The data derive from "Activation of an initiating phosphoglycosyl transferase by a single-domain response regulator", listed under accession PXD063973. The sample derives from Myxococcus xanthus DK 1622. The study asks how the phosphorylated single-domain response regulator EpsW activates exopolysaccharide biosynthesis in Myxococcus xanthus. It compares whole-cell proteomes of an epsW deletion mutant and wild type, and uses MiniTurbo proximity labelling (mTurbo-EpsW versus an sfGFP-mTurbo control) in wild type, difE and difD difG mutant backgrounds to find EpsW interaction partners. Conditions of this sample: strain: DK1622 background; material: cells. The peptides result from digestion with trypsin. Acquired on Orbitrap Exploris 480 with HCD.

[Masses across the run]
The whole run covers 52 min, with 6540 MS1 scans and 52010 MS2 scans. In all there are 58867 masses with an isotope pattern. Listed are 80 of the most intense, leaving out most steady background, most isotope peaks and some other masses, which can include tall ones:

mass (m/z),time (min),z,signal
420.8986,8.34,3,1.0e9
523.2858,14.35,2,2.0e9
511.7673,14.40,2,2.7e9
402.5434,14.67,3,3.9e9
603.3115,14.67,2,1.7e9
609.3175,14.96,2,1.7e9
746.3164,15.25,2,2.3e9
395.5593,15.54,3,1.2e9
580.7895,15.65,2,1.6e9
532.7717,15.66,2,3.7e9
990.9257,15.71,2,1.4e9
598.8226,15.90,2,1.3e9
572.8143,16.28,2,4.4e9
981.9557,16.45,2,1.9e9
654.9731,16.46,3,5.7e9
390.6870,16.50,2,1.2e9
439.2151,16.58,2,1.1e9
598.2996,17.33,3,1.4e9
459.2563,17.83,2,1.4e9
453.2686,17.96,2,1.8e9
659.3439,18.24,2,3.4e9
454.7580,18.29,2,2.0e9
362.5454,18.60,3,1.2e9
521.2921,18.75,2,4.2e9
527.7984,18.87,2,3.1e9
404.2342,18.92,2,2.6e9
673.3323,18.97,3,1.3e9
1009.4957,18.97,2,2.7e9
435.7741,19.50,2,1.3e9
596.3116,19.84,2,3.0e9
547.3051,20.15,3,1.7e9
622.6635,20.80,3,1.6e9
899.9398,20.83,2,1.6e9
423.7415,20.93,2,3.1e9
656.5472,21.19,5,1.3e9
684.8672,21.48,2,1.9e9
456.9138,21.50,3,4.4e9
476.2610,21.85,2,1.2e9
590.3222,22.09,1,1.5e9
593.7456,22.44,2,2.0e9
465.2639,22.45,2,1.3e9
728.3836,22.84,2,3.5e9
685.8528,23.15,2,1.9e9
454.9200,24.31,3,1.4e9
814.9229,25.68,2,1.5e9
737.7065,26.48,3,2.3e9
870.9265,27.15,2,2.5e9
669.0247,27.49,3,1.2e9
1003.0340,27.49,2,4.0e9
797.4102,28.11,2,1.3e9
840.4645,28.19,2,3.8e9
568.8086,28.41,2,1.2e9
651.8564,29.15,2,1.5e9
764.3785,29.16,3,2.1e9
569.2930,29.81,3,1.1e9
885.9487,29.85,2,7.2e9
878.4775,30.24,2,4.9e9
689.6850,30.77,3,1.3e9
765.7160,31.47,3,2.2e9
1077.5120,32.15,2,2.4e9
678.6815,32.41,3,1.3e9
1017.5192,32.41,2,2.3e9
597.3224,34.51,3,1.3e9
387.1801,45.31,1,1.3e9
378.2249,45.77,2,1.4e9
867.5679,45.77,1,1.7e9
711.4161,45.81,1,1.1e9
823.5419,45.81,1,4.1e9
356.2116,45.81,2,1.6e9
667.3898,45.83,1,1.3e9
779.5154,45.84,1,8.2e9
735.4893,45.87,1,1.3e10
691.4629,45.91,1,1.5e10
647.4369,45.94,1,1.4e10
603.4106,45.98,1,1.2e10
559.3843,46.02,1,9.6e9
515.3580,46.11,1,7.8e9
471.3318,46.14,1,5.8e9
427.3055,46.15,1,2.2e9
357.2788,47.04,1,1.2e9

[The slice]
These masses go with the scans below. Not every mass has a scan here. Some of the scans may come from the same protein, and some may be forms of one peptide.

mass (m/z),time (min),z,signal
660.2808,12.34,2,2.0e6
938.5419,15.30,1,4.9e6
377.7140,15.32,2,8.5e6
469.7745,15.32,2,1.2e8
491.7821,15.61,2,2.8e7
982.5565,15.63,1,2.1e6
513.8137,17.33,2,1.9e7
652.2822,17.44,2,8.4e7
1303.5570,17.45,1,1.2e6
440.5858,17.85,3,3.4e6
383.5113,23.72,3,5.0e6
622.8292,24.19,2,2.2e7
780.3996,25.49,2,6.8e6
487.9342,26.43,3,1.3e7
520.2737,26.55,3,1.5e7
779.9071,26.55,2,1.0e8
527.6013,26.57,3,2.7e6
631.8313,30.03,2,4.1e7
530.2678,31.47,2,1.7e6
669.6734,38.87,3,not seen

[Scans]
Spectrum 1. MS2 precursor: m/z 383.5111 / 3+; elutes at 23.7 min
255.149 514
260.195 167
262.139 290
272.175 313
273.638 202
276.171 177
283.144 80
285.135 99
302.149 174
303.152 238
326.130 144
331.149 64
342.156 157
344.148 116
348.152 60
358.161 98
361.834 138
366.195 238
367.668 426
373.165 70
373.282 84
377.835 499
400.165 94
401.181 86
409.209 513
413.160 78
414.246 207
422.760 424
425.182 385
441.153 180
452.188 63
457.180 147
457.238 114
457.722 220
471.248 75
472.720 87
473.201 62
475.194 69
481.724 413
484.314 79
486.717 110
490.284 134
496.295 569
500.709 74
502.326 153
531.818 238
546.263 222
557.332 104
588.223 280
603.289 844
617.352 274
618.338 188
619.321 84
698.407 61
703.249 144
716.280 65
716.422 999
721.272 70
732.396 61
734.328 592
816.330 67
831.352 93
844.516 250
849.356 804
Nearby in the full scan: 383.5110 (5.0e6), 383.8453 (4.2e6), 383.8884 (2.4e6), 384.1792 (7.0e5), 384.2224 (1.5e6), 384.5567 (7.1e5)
Ranking: {"WLDMGHFDK": 0.99}
Explained peaks: y2 = 262.14 | a2 = 272.18 | y4++ = 273.64 | HF internal = 285.14 | y5++ = 302.15 | MGH internal = 326.13 | GHF internal = 342.16 | y6++ = 367.67 | parent-NH3+++ = 377.84 | y3 = 409.21 | y7++ = 425.18 | DMGH internal = 441.15 | GHFD internal = 457.18 | y8-H2O++ = 472.72 | y8++ = 481.72 | y4 = 546.26 | y5 = 603.29 | y6 = 734.33 | y7-H2O = 831.35 | y7 = 849.36

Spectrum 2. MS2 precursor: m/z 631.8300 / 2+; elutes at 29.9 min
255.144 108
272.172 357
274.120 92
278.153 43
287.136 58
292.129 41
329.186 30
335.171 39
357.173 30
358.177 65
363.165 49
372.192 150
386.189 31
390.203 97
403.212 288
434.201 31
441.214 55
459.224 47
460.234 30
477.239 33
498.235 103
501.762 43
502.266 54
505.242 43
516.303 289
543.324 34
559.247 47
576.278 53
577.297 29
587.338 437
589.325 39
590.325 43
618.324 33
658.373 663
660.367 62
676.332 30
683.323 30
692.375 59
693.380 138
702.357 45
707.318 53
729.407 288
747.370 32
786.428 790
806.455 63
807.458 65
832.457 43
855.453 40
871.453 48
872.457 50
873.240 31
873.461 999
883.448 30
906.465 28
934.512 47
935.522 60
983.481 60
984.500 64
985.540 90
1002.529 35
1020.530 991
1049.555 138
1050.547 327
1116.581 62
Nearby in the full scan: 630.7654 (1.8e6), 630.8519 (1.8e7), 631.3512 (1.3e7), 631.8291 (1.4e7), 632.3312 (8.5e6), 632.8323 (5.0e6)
Ranking: {"EIFSGAAALMPR": 0.99}
Explained peaks: y2-NH3 = 255.14 | y2 = 272.17 | FSG-H2O internal = 274.12 | SGAA internal = 287.14 | FSG internal = 292.13 | FSGA internal = 363.17 | b3-H2O = 372.19 | y3-NH3 = 386.19 | b3 = 390.20 | y3 = 403.21 | b4-H2O = 459.22 | b4 = 477.24 | y10-H2O++ = 501.76 | y10-H2O++ isotope = 502.27 | y4 = 516.30 | y5 = 587.34 | y6 = 658.37 | b7 = 676.33 | y7 = 729.41 | b8 = 747.37 | y8 = 786.43 | y9-H2O = 855.45 | y9 = 873.46 | y10-H2O = 1002.53 | y10 = 1020.53 | y11-NH3 = 1116.58

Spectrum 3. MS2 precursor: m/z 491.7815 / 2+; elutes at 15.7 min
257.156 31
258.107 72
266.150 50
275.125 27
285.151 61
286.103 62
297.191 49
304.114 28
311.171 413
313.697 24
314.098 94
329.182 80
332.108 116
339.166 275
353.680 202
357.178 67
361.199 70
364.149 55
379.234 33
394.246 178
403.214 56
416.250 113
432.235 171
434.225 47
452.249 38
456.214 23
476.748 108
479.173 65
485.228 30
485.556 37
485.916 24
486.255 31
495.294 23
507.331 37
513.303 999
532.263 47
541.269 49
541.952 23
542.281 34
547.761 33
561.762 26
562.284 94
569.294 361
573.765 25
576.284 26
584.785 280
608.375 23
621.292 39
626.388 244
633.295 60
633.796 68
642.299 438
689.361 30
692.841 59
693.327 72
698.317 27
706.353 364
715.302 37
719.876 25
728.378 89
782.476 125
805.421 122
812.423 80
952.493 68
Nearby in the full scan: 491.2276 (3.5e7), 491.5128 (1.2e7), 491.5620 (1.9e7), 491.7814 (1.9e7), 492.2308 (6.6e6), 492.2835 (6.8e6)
Ranking: {"EAGVLPPAKT": 0.99}
Explained peaks: y5++ = 257.16 | b3 = 258.11 | PPA internal = 266.15 | PAK internal = 297.19 | y6++ = 313.70 | a4 = 329.18 | b4-H2O = 339.17 | b4 = 357.18 | LPPA internal = 379.23 | PPAK internal = 394.25 | y4 = 416.25 | b5-H2O = 452.25 | y5-H2O = 495.29 | y5 = 513.30 | y6-H2O = 608.38 | y6 = 626.39 | y8 = 782.48

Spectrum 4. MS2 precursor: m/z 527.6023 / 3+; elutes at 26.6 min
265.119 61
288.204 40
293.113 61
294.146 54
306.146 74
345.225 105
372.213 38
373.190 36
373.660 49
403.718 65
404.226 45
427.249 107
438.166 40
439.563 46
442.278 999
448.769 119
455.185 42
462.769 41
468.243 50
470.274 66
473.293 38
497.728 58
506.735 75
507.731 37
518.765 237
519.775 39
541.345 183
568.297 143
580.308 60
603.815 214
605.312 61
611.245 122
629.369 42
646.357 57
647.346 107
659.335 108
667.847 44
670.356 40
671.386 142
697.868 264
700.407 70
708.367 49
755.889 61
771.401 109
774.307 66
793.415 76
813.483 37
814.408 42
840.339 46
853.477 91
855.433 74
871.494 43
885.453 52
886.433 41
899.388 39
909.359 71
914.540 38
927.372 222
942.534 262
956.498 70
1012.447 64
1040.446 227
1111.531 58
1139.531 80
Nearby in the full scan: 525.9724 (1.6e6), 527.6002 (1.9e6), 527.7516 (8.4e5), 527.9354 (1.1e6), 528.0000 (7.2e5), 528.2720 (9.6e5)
Ranking: {"ADTSEISNSLVPLGR + a sodium ion in place of a proton (+21.982 Da) (site open)": 0.90}
Explained peaks: E(na)I internal = 265.12 | y3 = 345.23 | y4 = 442.28 | y9-H2O++ = 462.77 | y5 = 541.35 | y11++ = 603.82 | y12++ = 647.35 | y13++ = 697.87 | b8 = 840.34 | b9-H2O = 909.36 | b9 = 927.37 | y9 = 942.53 | b10 = 1040.45 | a11 = 1111.53 | b11 = 1139.53

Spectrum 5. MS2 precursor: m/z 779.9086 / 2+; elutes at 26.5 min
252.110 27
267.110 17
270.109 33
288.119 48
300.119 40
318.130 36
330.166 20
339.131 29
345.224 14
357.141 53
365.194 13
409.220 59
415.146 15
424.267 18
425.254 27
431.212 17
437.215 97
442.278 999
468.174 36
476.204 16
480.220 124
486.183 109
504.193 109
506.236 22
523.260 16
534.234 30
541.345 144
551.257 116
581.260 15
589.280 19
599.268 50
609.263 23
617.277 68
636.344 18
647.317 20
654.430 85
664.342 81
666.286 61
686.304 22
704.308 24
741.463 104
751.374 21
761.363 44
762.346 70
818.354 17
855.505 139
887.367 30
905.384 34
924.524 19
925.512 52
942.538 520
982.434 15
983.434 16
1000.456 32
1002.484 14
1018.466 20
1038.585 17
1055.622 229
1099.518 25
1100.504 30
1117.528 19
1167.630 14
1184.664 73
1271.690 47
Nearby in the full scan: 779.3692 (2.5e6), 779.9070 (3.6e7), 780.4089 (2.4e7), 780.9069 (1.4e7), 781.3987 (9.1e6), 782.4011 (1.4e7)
Relative to scan 4, this peptide measures about 21.98 Da lighter. The peaks in common include that scan's y3, y4, y5 and y9. Moved by the same mass, divided by the ion's charge: scan 4's b8 to 818.35, b9 to 905.38, b10 to 1018.47, b11 to 1117.53, y12++ to 636.34.
Ranking: {"ADTSEISNSLVPLGR": 0.99}
Explained peaks: b3-H2O = 270.11 | b3 = 288.12 | TSE-H2O internal = 300.12 | TSE internal = 318.13 | SEI internal = 330.17 | y3 = 345.22 | b4-H2O = 357.14 | y4-H2O = 424.27 | y4-NH3 = 425.25 | TSEI internal = 431.21 | y4 = 442.28 | b5-H2O = 486.18 | b5 = 504.19 | y5 = 541.35 | a6 = 589.28 | b6-H2O = 599.27 | b6 = 617.28 | y12++ = 636.34 | y6 = 654.43 | b7-H2O = 686.30 | b7 = 704.31 | y7 = 741.46 | b8 = 818.35 | y8 = 855.51 | b9-H2O = 887.37 | b9 = 905.38 | y9-H2O = 924.52 | y9-NH3 = 925.51 | y9 = 942.54 | b10-H2O = 1000.46 | b10 = 1018.47 | y10-NH3 = 1038.59 | y10 = 1055.62 | b11-H2O = 1099.52 | b11-NH3 = 1100.50 | b11 = 1117.53 | y11-NH3 = 1167.63 | y11 = 1184.66 | y12 = 1271.69

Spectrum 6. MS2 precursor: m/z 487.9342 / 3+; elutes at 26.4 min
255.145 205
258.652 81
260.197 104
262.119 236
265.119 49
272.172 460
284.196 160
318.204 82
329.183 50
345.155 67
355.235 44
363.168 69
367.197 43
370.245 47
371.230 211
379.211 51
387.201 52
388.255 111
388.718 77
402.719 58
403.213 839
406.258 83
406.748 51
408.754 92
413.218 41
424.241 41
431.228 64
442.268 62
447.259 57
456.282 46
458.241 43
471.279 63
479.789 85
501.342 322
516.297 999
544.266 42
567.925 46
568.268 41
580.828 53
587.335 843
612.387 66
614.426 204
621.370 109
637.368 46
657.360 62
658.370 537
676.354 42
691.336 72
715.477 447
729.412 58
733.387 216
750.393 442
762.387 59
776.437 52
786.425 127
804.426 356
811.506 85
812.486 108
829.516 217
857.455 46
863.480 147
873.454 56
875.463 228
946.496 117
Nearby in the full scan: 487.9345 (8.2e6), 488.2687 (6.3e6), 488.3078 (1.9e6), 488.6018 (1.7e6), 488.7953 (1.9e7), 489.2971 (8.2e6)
Compared with scan 2, this peptide measures about 199.14 Da heavier. Shared peaks include scan 2's y2, y3, y4, y5, y6, y7, y8 and y9. Shifted by that mass: scan 2's b7 to 875.46 (b9 here), b8 to 946.50 (b10 here).
Ranking: {"AKEIFSGAAALMPR": 0.99}
Explained peaks: y2-NH3 = 255.15 | y4++ = 258.65 | y2 = 272.17 | b3 = 329.18 | FSGA internal = 363.17 | b7++ = 367.20 | KEI internal = 371.23 | b8++ = 402.72 | y3 = 403.21 | b4 = 442.27 | y4 = 516.30 | y5 = 587.34 | y6 = 658.37 | y7 = 729.41 | b7 = 733.39 | y8 = 786.43 | b8 = 804.43 | b9-H2O = 857.46 | y9 = 873.45 | b9 = 875.46 | b10 = 946.50

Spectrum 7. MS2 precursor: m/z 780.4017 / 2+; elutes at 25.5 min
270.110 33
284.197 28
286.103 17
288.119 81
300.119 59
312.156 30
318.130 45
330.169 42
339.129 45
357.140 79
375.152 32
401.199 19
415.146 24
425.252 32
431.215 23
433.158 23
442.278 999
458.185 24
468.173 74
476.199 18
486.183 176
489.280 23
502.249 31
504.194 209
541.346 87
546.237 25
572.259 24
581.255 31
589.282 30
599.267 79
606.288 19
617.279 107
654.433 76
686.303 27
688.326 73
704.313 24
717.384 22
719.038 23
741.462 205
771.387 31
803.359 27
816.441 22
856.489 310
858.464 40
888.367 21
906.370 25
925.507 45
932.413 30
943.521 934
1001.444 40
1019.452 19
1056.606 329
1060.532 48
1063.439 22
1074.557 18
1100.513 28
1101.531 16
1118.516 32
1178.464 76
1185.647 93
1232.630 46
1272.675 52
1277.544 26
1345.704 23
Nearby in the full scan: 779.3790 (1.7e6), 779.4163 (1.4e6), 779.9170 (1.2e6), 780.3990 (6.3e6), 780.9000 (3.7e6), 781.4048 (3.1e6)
Relative to scan 5, this peptide measures about 0.99 Da heavier. Shared peaks include that scan's b3, b5, b6, b7, y4, y5, y6 and y7. Shifted by that mass: that scan's b9 to 906.37, b10 to 1019.45, b11 to 1118.52, y8 to 856.49, y9 to 943.52.
Ranking: {"ADTSEISN(deam)SLVPLGR": 0.99}
Explained peaks: b3-H2O = 270.11 | b3 = 288.12 | TSE-H2O internal = 300.12 | SEI-H2O internal = 312.16 | TSE internal = 318.13 | SEI internal = 330.17 | b4-H2O = 357.14 | b4 = 375.15 | y4-NH3 = 425.25 | TSEI internal = 431.22 | DTSE internal = 433.16 | y4 = 442.28 | a5 = 476.20 | b5-H2O = 486.18 | b5 = 504.19 | y5 = 541.35 | a6 = 589.28 | b6-H2O = 599.27 | b6 = 617.28 | y6 = 654.43 | b7-H2O = 686.30 | b7 = 704.31 | y7 = 741.46 | parent-H2O++ = 771.39 | y8 = 856.49 | b9-H2O = 888.37 | b9 = 906.37 | y9-H2O = 925.51 | y9 = 943.52 | b10-H2O = 1001.44 | b10 = 1019.45 | y10 = 1056.61 | b11-H2O = 1100.51 | b11 = 1118.52 | y11 = 1185.65 | y12 = 1272.68

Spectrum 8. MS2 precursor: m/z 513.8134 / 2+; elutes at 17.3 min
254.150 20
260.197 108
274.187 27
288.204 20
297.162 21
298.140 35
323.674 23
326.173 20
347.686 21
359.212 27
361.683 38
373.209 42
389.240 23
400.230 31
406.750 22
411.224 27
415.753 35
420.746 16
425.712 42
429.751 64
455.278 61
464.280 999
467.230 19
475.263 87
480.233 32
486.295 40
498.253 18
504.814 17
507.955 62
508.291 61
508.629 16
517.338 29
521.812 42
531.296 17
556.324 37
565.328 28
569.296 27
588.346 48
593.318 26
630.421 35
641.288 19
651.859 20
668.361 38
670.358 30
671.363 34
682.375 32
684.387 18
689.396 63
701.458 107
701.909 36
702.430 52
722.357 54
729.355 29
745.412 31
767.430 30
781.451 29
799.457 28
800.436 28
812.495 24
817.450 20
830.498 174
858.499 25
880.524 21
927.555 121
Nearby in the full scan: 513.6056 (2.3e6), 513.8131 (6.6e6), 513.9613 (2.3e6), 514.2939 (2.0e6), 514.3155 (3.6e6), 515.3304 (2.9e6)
Ranking: {"VPEALKELK": 0.99}
Explained peaks: y2 = 260.20 | PEA internal = 298.14 | b3 = 326.17 | y3 = 389.24 | y7-H2O++ = 406.75 | PEAL internal = 411.22 | y7++ = 415.75 | y8-H2O++ = 455.28 | y8++ = 464.28 | parent-H2O++ = 504.81 | y4 = 517.34 | y5 = 630.42 | PEALKE internal = 668.36 | y6 = 701.46 | b7 = 767.43 | y7-H2O = 812.50 | y7 = 830.50 | b8 = 880.52 | y8 = 927.56
Likely interfering peptide: HRADLEQTLSNVR (3+, m/z 513.61): y2 = 274.19 | y4 = 475.26 | b4 = 480.23 | y5 = 588.35 | b5 = 593.32 | y6 = 689.40 | b6 = 722.36 | y7 = 817.45

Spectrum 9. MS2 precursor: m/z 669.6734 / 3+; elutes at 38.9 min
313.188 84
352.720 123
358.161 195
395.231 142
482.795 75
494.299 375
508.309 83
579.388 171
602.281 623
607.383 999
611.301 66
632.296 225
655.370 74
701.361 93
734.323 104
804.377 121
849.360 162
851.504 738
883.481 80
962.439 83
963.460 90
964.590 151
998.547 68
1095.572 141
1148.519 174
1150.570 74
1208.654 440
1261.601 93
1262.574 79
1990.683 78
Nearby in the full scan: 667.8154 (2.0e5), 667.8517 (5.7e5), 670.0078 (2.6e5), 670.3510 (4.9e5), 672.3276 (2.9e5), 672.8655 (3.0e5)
Ranking: {"VLLEAGYLWLDMGHFDK": 0.90}
Explained peaks: b5-H2O = 508.31 | y6 = 734.32 | y7 = 849.36 | y8 = 962.44 | y9 = 1148.52 | y10 = 1261.60

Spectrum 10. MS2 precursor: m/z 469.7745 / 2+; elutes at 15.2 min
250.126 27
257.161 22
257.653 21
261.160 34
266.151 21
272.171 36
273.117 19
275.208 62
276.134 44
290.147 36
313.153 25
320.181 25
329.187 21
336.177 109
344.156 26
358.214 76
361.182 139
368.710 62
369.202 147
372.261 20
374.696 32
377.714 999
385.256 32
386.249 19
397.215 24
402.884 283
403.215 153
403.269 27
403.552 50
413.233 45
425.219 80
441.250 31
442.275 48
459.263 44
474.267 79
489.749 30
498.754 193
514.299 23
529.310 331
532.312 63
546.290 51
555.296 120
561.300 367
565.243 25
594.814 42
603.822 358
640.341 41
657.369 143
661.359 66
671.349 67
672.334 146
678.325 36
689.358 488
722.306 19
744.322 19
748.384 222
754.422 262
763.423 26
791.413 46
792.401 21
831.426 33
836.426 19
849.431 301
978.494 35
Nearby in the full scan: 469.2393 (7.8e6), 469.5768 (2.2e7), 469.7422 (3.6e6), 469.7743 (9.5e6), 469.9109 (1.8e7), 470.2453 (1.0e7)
Ranking: {"LAPQSGLPR": 0.99}
Explained peaks: y2 = 272.17 | QSG internal = 273.12 | PQS internal = 313.15 | y6-H2O++ = 320.18 | y6++ = 329.19 | y7-H2O++ = 368.71 | y7-NH3++ = 369.20 | y7++ = 377.71 | y3 = 385.26 | y8++ = 413.23 | y4 = 442.28 | y5 = 529.31 | y6-NH3 = 640.34 | y6 = 657.37 | y7 = 754.42
Likely interfering peptide: TFQSIADR (2+, m/z 469.24): y2 = 290.15 | y3 = 361.18 | y4 = 474.27 | y5 = 561.30 | y6 = 689.36 | y7 = 836.43

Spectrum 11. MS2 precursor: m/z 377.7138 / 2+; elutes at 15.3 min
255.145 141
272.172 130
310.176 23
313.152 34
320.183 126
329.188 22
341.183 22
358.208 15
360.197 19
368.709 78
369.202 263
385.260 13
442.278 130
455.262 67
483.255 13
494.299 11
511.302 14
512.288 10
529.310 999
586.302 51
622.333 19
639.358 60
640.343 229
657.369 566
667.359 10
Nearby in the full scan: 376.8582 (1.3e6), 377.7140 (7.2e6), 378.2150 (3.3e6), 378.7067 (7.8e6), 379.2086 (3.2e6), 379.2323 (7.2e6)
Compared with scan 10, this peptide measures about 184.12 Da lighter. The two peak together, so the shorter may have broken off the longer in the ion source. Shared peaks include that scan's y2, y3, y4, y5, y6 and y6++.
Ranking: {"PQSGLPR": 0.99}
Explained peaks: y2-NH3 = 255.15 | y2 = 272.17 | b3 = 313.15 | y6-H2O++ = 320.18 | y6++ = 329.19 | parent-H2O++ = 368.71 | parent-NH3++ = 369.20 | y3 = 385.26 | y4 = 442.28 | a5 = 455.26 | b5 = 483.26 | y5-H2O = 511.30 | y5-NH3 = 512.29 | y5 = 529.31 | y6-H2O = 639.36 | y6-NH3 = 640.34 | y6 = 657.37

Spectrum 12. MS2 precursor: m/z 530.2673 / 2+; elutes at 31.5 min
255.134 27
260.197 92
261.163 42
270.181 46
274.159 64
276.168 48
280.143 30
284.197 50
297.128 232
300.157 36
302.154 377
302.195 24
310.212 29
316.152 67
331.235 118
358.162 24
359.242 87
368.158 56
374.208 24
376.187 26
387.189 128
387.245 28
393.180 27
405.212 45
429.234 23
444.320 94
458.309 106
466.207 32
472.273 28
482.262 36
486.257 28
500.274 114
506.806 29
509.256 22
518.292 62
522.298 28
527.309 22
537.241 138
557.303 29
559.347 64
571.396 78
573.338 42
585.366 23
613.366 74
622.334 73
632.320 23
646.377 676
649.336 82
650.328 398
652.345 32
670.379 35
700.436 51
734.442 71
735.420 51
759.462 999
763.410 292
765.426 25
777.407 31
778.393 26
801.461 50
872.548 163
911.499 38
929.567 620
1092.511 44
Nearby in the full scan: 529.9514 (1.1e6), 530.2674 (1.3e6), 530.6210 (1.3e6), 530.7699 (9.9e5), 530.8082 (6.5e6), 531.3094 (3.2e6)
Ranking: {"AHAGEALLFM": 0.99}
Explained peaks: b3 = 280.14 | y2 = 297.13 | b5 = 466.21 | b6 = 537.24 | a7 = 622.33 | b7-H2O = 632.32 | b7 = 650.33 | a8 = 735.42 | b8 = 763.41

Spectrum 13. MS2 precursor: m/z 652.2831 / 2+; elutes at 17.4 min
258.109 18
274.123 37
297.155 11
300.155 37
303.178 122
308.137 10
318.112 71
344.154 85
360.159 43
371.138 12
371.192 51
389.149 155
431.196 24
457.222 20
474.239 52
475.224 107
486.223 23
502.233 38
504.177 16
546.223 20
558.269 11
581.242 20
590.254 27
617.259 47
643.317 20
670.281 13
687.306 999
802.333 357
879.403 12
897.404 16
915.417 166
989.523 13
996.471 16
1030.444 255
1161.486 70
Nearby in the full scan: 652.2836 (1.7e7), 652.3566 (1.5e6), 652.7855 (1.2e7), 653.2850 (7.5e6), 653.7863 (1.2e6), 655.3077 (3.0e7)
Ranking: {"AAMDLDPDGDGAR": 0.99}
Explained peaks: b3 = 274.12 | y3 = 303.18 | AMD internal = 318.11 | y7++ = 344.15 | MDL internal = 360.16 | b4-H2O = 371.14 | b4 = 389.15 | AMDL internal = 431.20 | a5 = 474.24 | y5 = 475.22 | b5 = 502.23 | y11++ = 581.24 | y6 = 590.25 | b6 = 617.26 | y7-NH3 = 670.28 | y7 = 687.31 | y8 = 802.33 | y9-H2O = 897.40 | y9 = 915.42 | y10 = 1030.44 | y11 = 1161.49

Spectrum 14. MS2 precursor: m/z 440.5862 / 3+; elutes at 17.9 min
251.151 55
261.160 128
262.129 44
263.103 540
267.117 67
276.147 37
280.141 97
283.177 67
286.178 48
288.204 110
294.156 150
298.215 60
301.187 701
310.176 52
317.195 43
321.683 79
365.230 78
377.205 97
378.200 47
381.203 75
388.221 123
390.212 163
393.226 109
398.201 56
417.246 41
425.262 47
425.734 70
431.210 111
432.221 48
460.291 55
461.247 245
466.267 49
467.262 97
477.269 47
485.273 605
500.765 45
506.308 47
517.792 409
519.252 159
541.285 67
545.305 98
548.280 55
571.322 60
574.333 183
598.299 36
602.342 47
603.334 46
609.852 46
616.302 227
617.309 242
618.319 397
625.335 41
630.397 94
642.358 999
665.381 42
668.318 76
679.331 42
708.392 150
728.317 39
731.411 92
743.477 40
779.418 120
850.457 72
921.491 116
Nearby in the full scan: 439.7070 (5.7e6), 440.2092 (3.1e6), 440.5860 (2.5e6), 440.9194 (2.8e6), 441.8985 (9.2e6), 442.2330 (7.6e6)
Ranking: {"TAILAAHPGIAER": 0.98}
Explained peaks: AAH internal = 280.14 | b3 = 286.18 | AIL internal = 298.22 | y6++ = 321.68 | y7-H2O++ = 381.20 | y7++ = 390.21 | LAAH internal = 393.23 | y8++ = 425.73 | y9++ = 461.25 | y10++ = 517.79 | y5 = 545.31 | y11++ = 574.33 | y12++ = 609.85 | y6-NH3 = 625.34 | y6 = 642.36 | y7 = 779.42 | y8 = 850.46 | y9 = 921.49
Likely interfering peptide: FLVSDAAR (2+, m/z 439.74): b2 = 261.16 | y3 = 317.20 | y4 = 432.22 | y5 = 519.25 | y6 = 618.32 | y7 = 731.41

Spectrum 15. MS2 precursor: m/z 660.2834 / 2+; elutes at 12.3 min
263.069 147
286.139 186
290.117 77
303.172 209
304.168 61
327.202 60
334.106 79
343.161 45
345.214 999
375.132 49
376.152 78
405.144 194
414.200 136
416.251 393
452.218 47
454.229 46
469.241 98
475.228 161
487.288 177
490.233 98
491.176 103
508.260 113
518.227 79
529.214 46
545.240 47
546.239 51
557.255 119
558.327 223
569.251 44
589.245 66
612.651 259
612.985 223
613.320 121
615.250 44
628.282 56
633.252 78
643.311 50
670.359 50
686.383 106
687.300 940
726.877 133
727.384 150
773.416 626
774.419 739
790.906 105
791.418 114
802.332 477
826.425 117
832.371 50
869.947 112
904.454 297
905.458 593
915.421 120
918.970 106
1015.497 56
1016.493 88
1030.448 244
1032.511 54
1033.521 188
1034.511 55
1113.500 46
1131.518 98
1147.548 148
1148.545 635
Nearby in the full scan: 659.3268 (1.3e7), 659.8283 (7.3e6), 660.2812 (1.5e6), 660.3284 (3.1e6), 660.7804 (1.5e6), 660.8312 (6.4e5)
Compared with scan 13, this peptide measures about 16.00 Da heavier. The peaks in common include that scan's y3, y5, y7, y8, y9 and y10. Shifted by that mass, divided by the ion's charge: that scan's b3 to 290.12, b4 to 405.14, b5 to 518.23, b6 to 633.25, y11++ to 589.25.
Ranking: {"AAM(ox)DLDPDGDGAR": 0.99}
Explained peaks: b3 = 290.12 | y3 = 303.17 | AM(ox)D internal = 334.11 | M(ox)DL internal = 376.15 | b4 = 405.14 | b5-CH4SO = 454.23 | y5 = 475.23 | a5 = 490.23 | b5 = 518.23 | y11++ = 589.25 | b6-H2O = 615.25 | parent-CH4SO++ = 628.28 | b6 = 633.25 | y7 = 687.30 | y8 = 802.33 | y9 = 915.42 | y10 = 1030.45
Likely interfering peptide: AVDQMSQAAAPTK (2+, m/z 659.33): b3 = 286.14 | y3 = 345.21 | b4 = 414.20 | y4 = 416.25 | y5 = 487.29 | b5 = 545.24 | y6 = 558.33 | y7 = 686.38 | y8 = 773.42 | y9 = 904.45 | y10 = 1032.51 | y11 = 1147.55

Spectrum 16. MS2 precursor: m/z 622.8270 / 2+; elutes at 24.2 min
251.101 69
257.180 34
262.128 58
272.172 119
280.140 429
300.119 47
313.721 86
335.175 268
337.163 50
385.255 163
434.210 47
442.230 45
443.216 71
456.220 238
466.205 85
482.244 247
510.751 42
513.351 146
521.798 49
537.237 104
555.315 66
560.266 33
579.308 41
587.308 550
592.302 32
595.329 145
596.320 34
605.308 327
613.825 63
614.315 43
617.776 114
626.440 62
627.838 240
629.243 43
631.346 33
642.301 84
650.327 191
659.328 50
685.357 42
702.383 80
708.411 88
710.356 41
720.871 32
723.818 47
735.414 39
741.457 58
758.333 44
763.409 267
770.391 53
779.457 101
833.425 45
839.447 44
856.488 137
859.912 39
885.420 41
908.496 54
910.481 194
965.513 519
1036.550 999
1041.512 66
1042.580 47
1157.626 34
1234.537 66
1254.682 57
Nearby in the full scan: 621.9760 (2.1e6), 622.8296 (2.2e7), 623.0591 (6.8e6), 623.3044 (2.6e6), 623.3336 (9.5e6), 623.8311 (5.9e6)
Relative to scan 12, this peptide measures about 185.12 Da heavier. Recurring here: that scan's b3, b5, b6, b7 and b8. Moved by the same mass: scan 12's y2 to 482.24 (y4 here).
Ranking: {"AHAGEALLFMGK": 0.99}
Explained peaks: b3-H2O = 262.13 | b3 = 280.14 | y3 = 335.18 | b4 = 337.16 | b5 = 466.21 | y4 = 482.24 | b6 = 537.24 | y11++ = 587.31 | y5 = 595.33 | parent-H2O++ = 613.83 | parent-NH3++ = 614.32 | b7 = 650.33 | y6 = 708.41 | a8 = 735.41 | b8 = 763.41 | y8 = 908.50 | b9 = 910.48 | y9 = 965.51 | y10 = 1036.55 | b10 = 1041.51
Likely interfering peptide: RPSDWKDYADPDSVDDIKLPR (4+, m/z 622.81): y2 = 272.17 | y3 = 385.26 | b4 = 456.22 | y4 = 513.35 | y5 = 626.44 | b5 = 642.30 | y6 = 741.46 | b6 = 770.39 | y7 = 856.49 | b7 = 885.42

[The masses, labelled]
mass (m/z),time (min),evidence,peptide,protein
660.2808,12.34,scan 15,AAM(ox)DLDPDGDGAR,TPR domain protein (Q1D9L8)
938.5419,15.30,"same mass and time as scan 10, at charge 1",LAPQSGLPR,TPR domain protein (Q1D9L8)
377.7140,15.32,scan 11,PQSGLPR,TPR domain protein (Q1D9L8)
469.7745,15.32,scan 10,LAPQSGLPR,TPR domain protein (Q1D9L8)
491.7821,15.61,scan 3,EAGVLPPAKT,TPR domain protein (Q1D9L8)
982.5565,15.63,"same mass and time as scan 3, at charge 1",EAGVLPPAKT,TPR domain protein (Q1D9L8)
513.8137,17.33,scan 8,VPEALKELK,TPR domain protein (Q1D9L8)
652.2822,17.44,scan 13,AAMDLDPDGDGAR,TPR domain protein (Q1D9L8)
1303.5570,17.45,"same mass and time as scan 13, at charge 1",AAMDLDPDGDGAR,TPR domain protein (Q1D9L8)
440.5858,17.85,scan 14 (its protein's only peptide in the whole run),TAILAAHPGIAER,YdhG-like domain-containing protein (Q1DBR9) (rests on one peptide)
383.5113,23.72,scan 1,WLDMGHFDK,TPR domain protein (Q1D9L8)
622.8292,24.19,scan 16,AHAGEALLFMGK,TPR domain protein (Q1D9L8)
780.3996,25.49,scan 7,ADTSEISN(deam)SLVPLGR,TPR domain protein (Q1D9L8)
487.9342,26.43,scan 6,AKEIFSGAAALMPR,TPR domain protein (Q1D9L8)
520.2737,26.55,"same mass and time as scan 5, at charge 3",ADTSEISNSLVPLGR,TPR domain protein (Q1D9L8)
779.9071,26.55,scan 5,ADTSEISNSLVPLGR,TPR domain protein (Q1D9L8)
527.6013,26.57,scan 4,ADTSEISNSLVPLGR with a sodium ion in place of a proton (+21.982 Da); the site is not settled,TPR domain protein (Q1D9L8)
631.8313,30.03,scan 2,EIFSGAAALMPR,TPR domain protein (Q1D9L8)
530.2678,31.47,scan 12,AHAGEALLFM,TPR domain protein (Q1D9L8)
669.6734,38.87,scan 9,VLLEAGYLWLDMGHFDK,TPR domain protein (Q1D9L8)

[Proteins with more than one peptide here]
- Scans 1, 2, 3, 4, 5, 6, 7, 8, 9, 10, 11, 12, 13, 15 and 16: 12 peptides of TPR domain protein (MXAN_2435, Q1D9L8). These scans cover residues 9-23, 28-58, 89-131 and 141-150 of its 150 residues.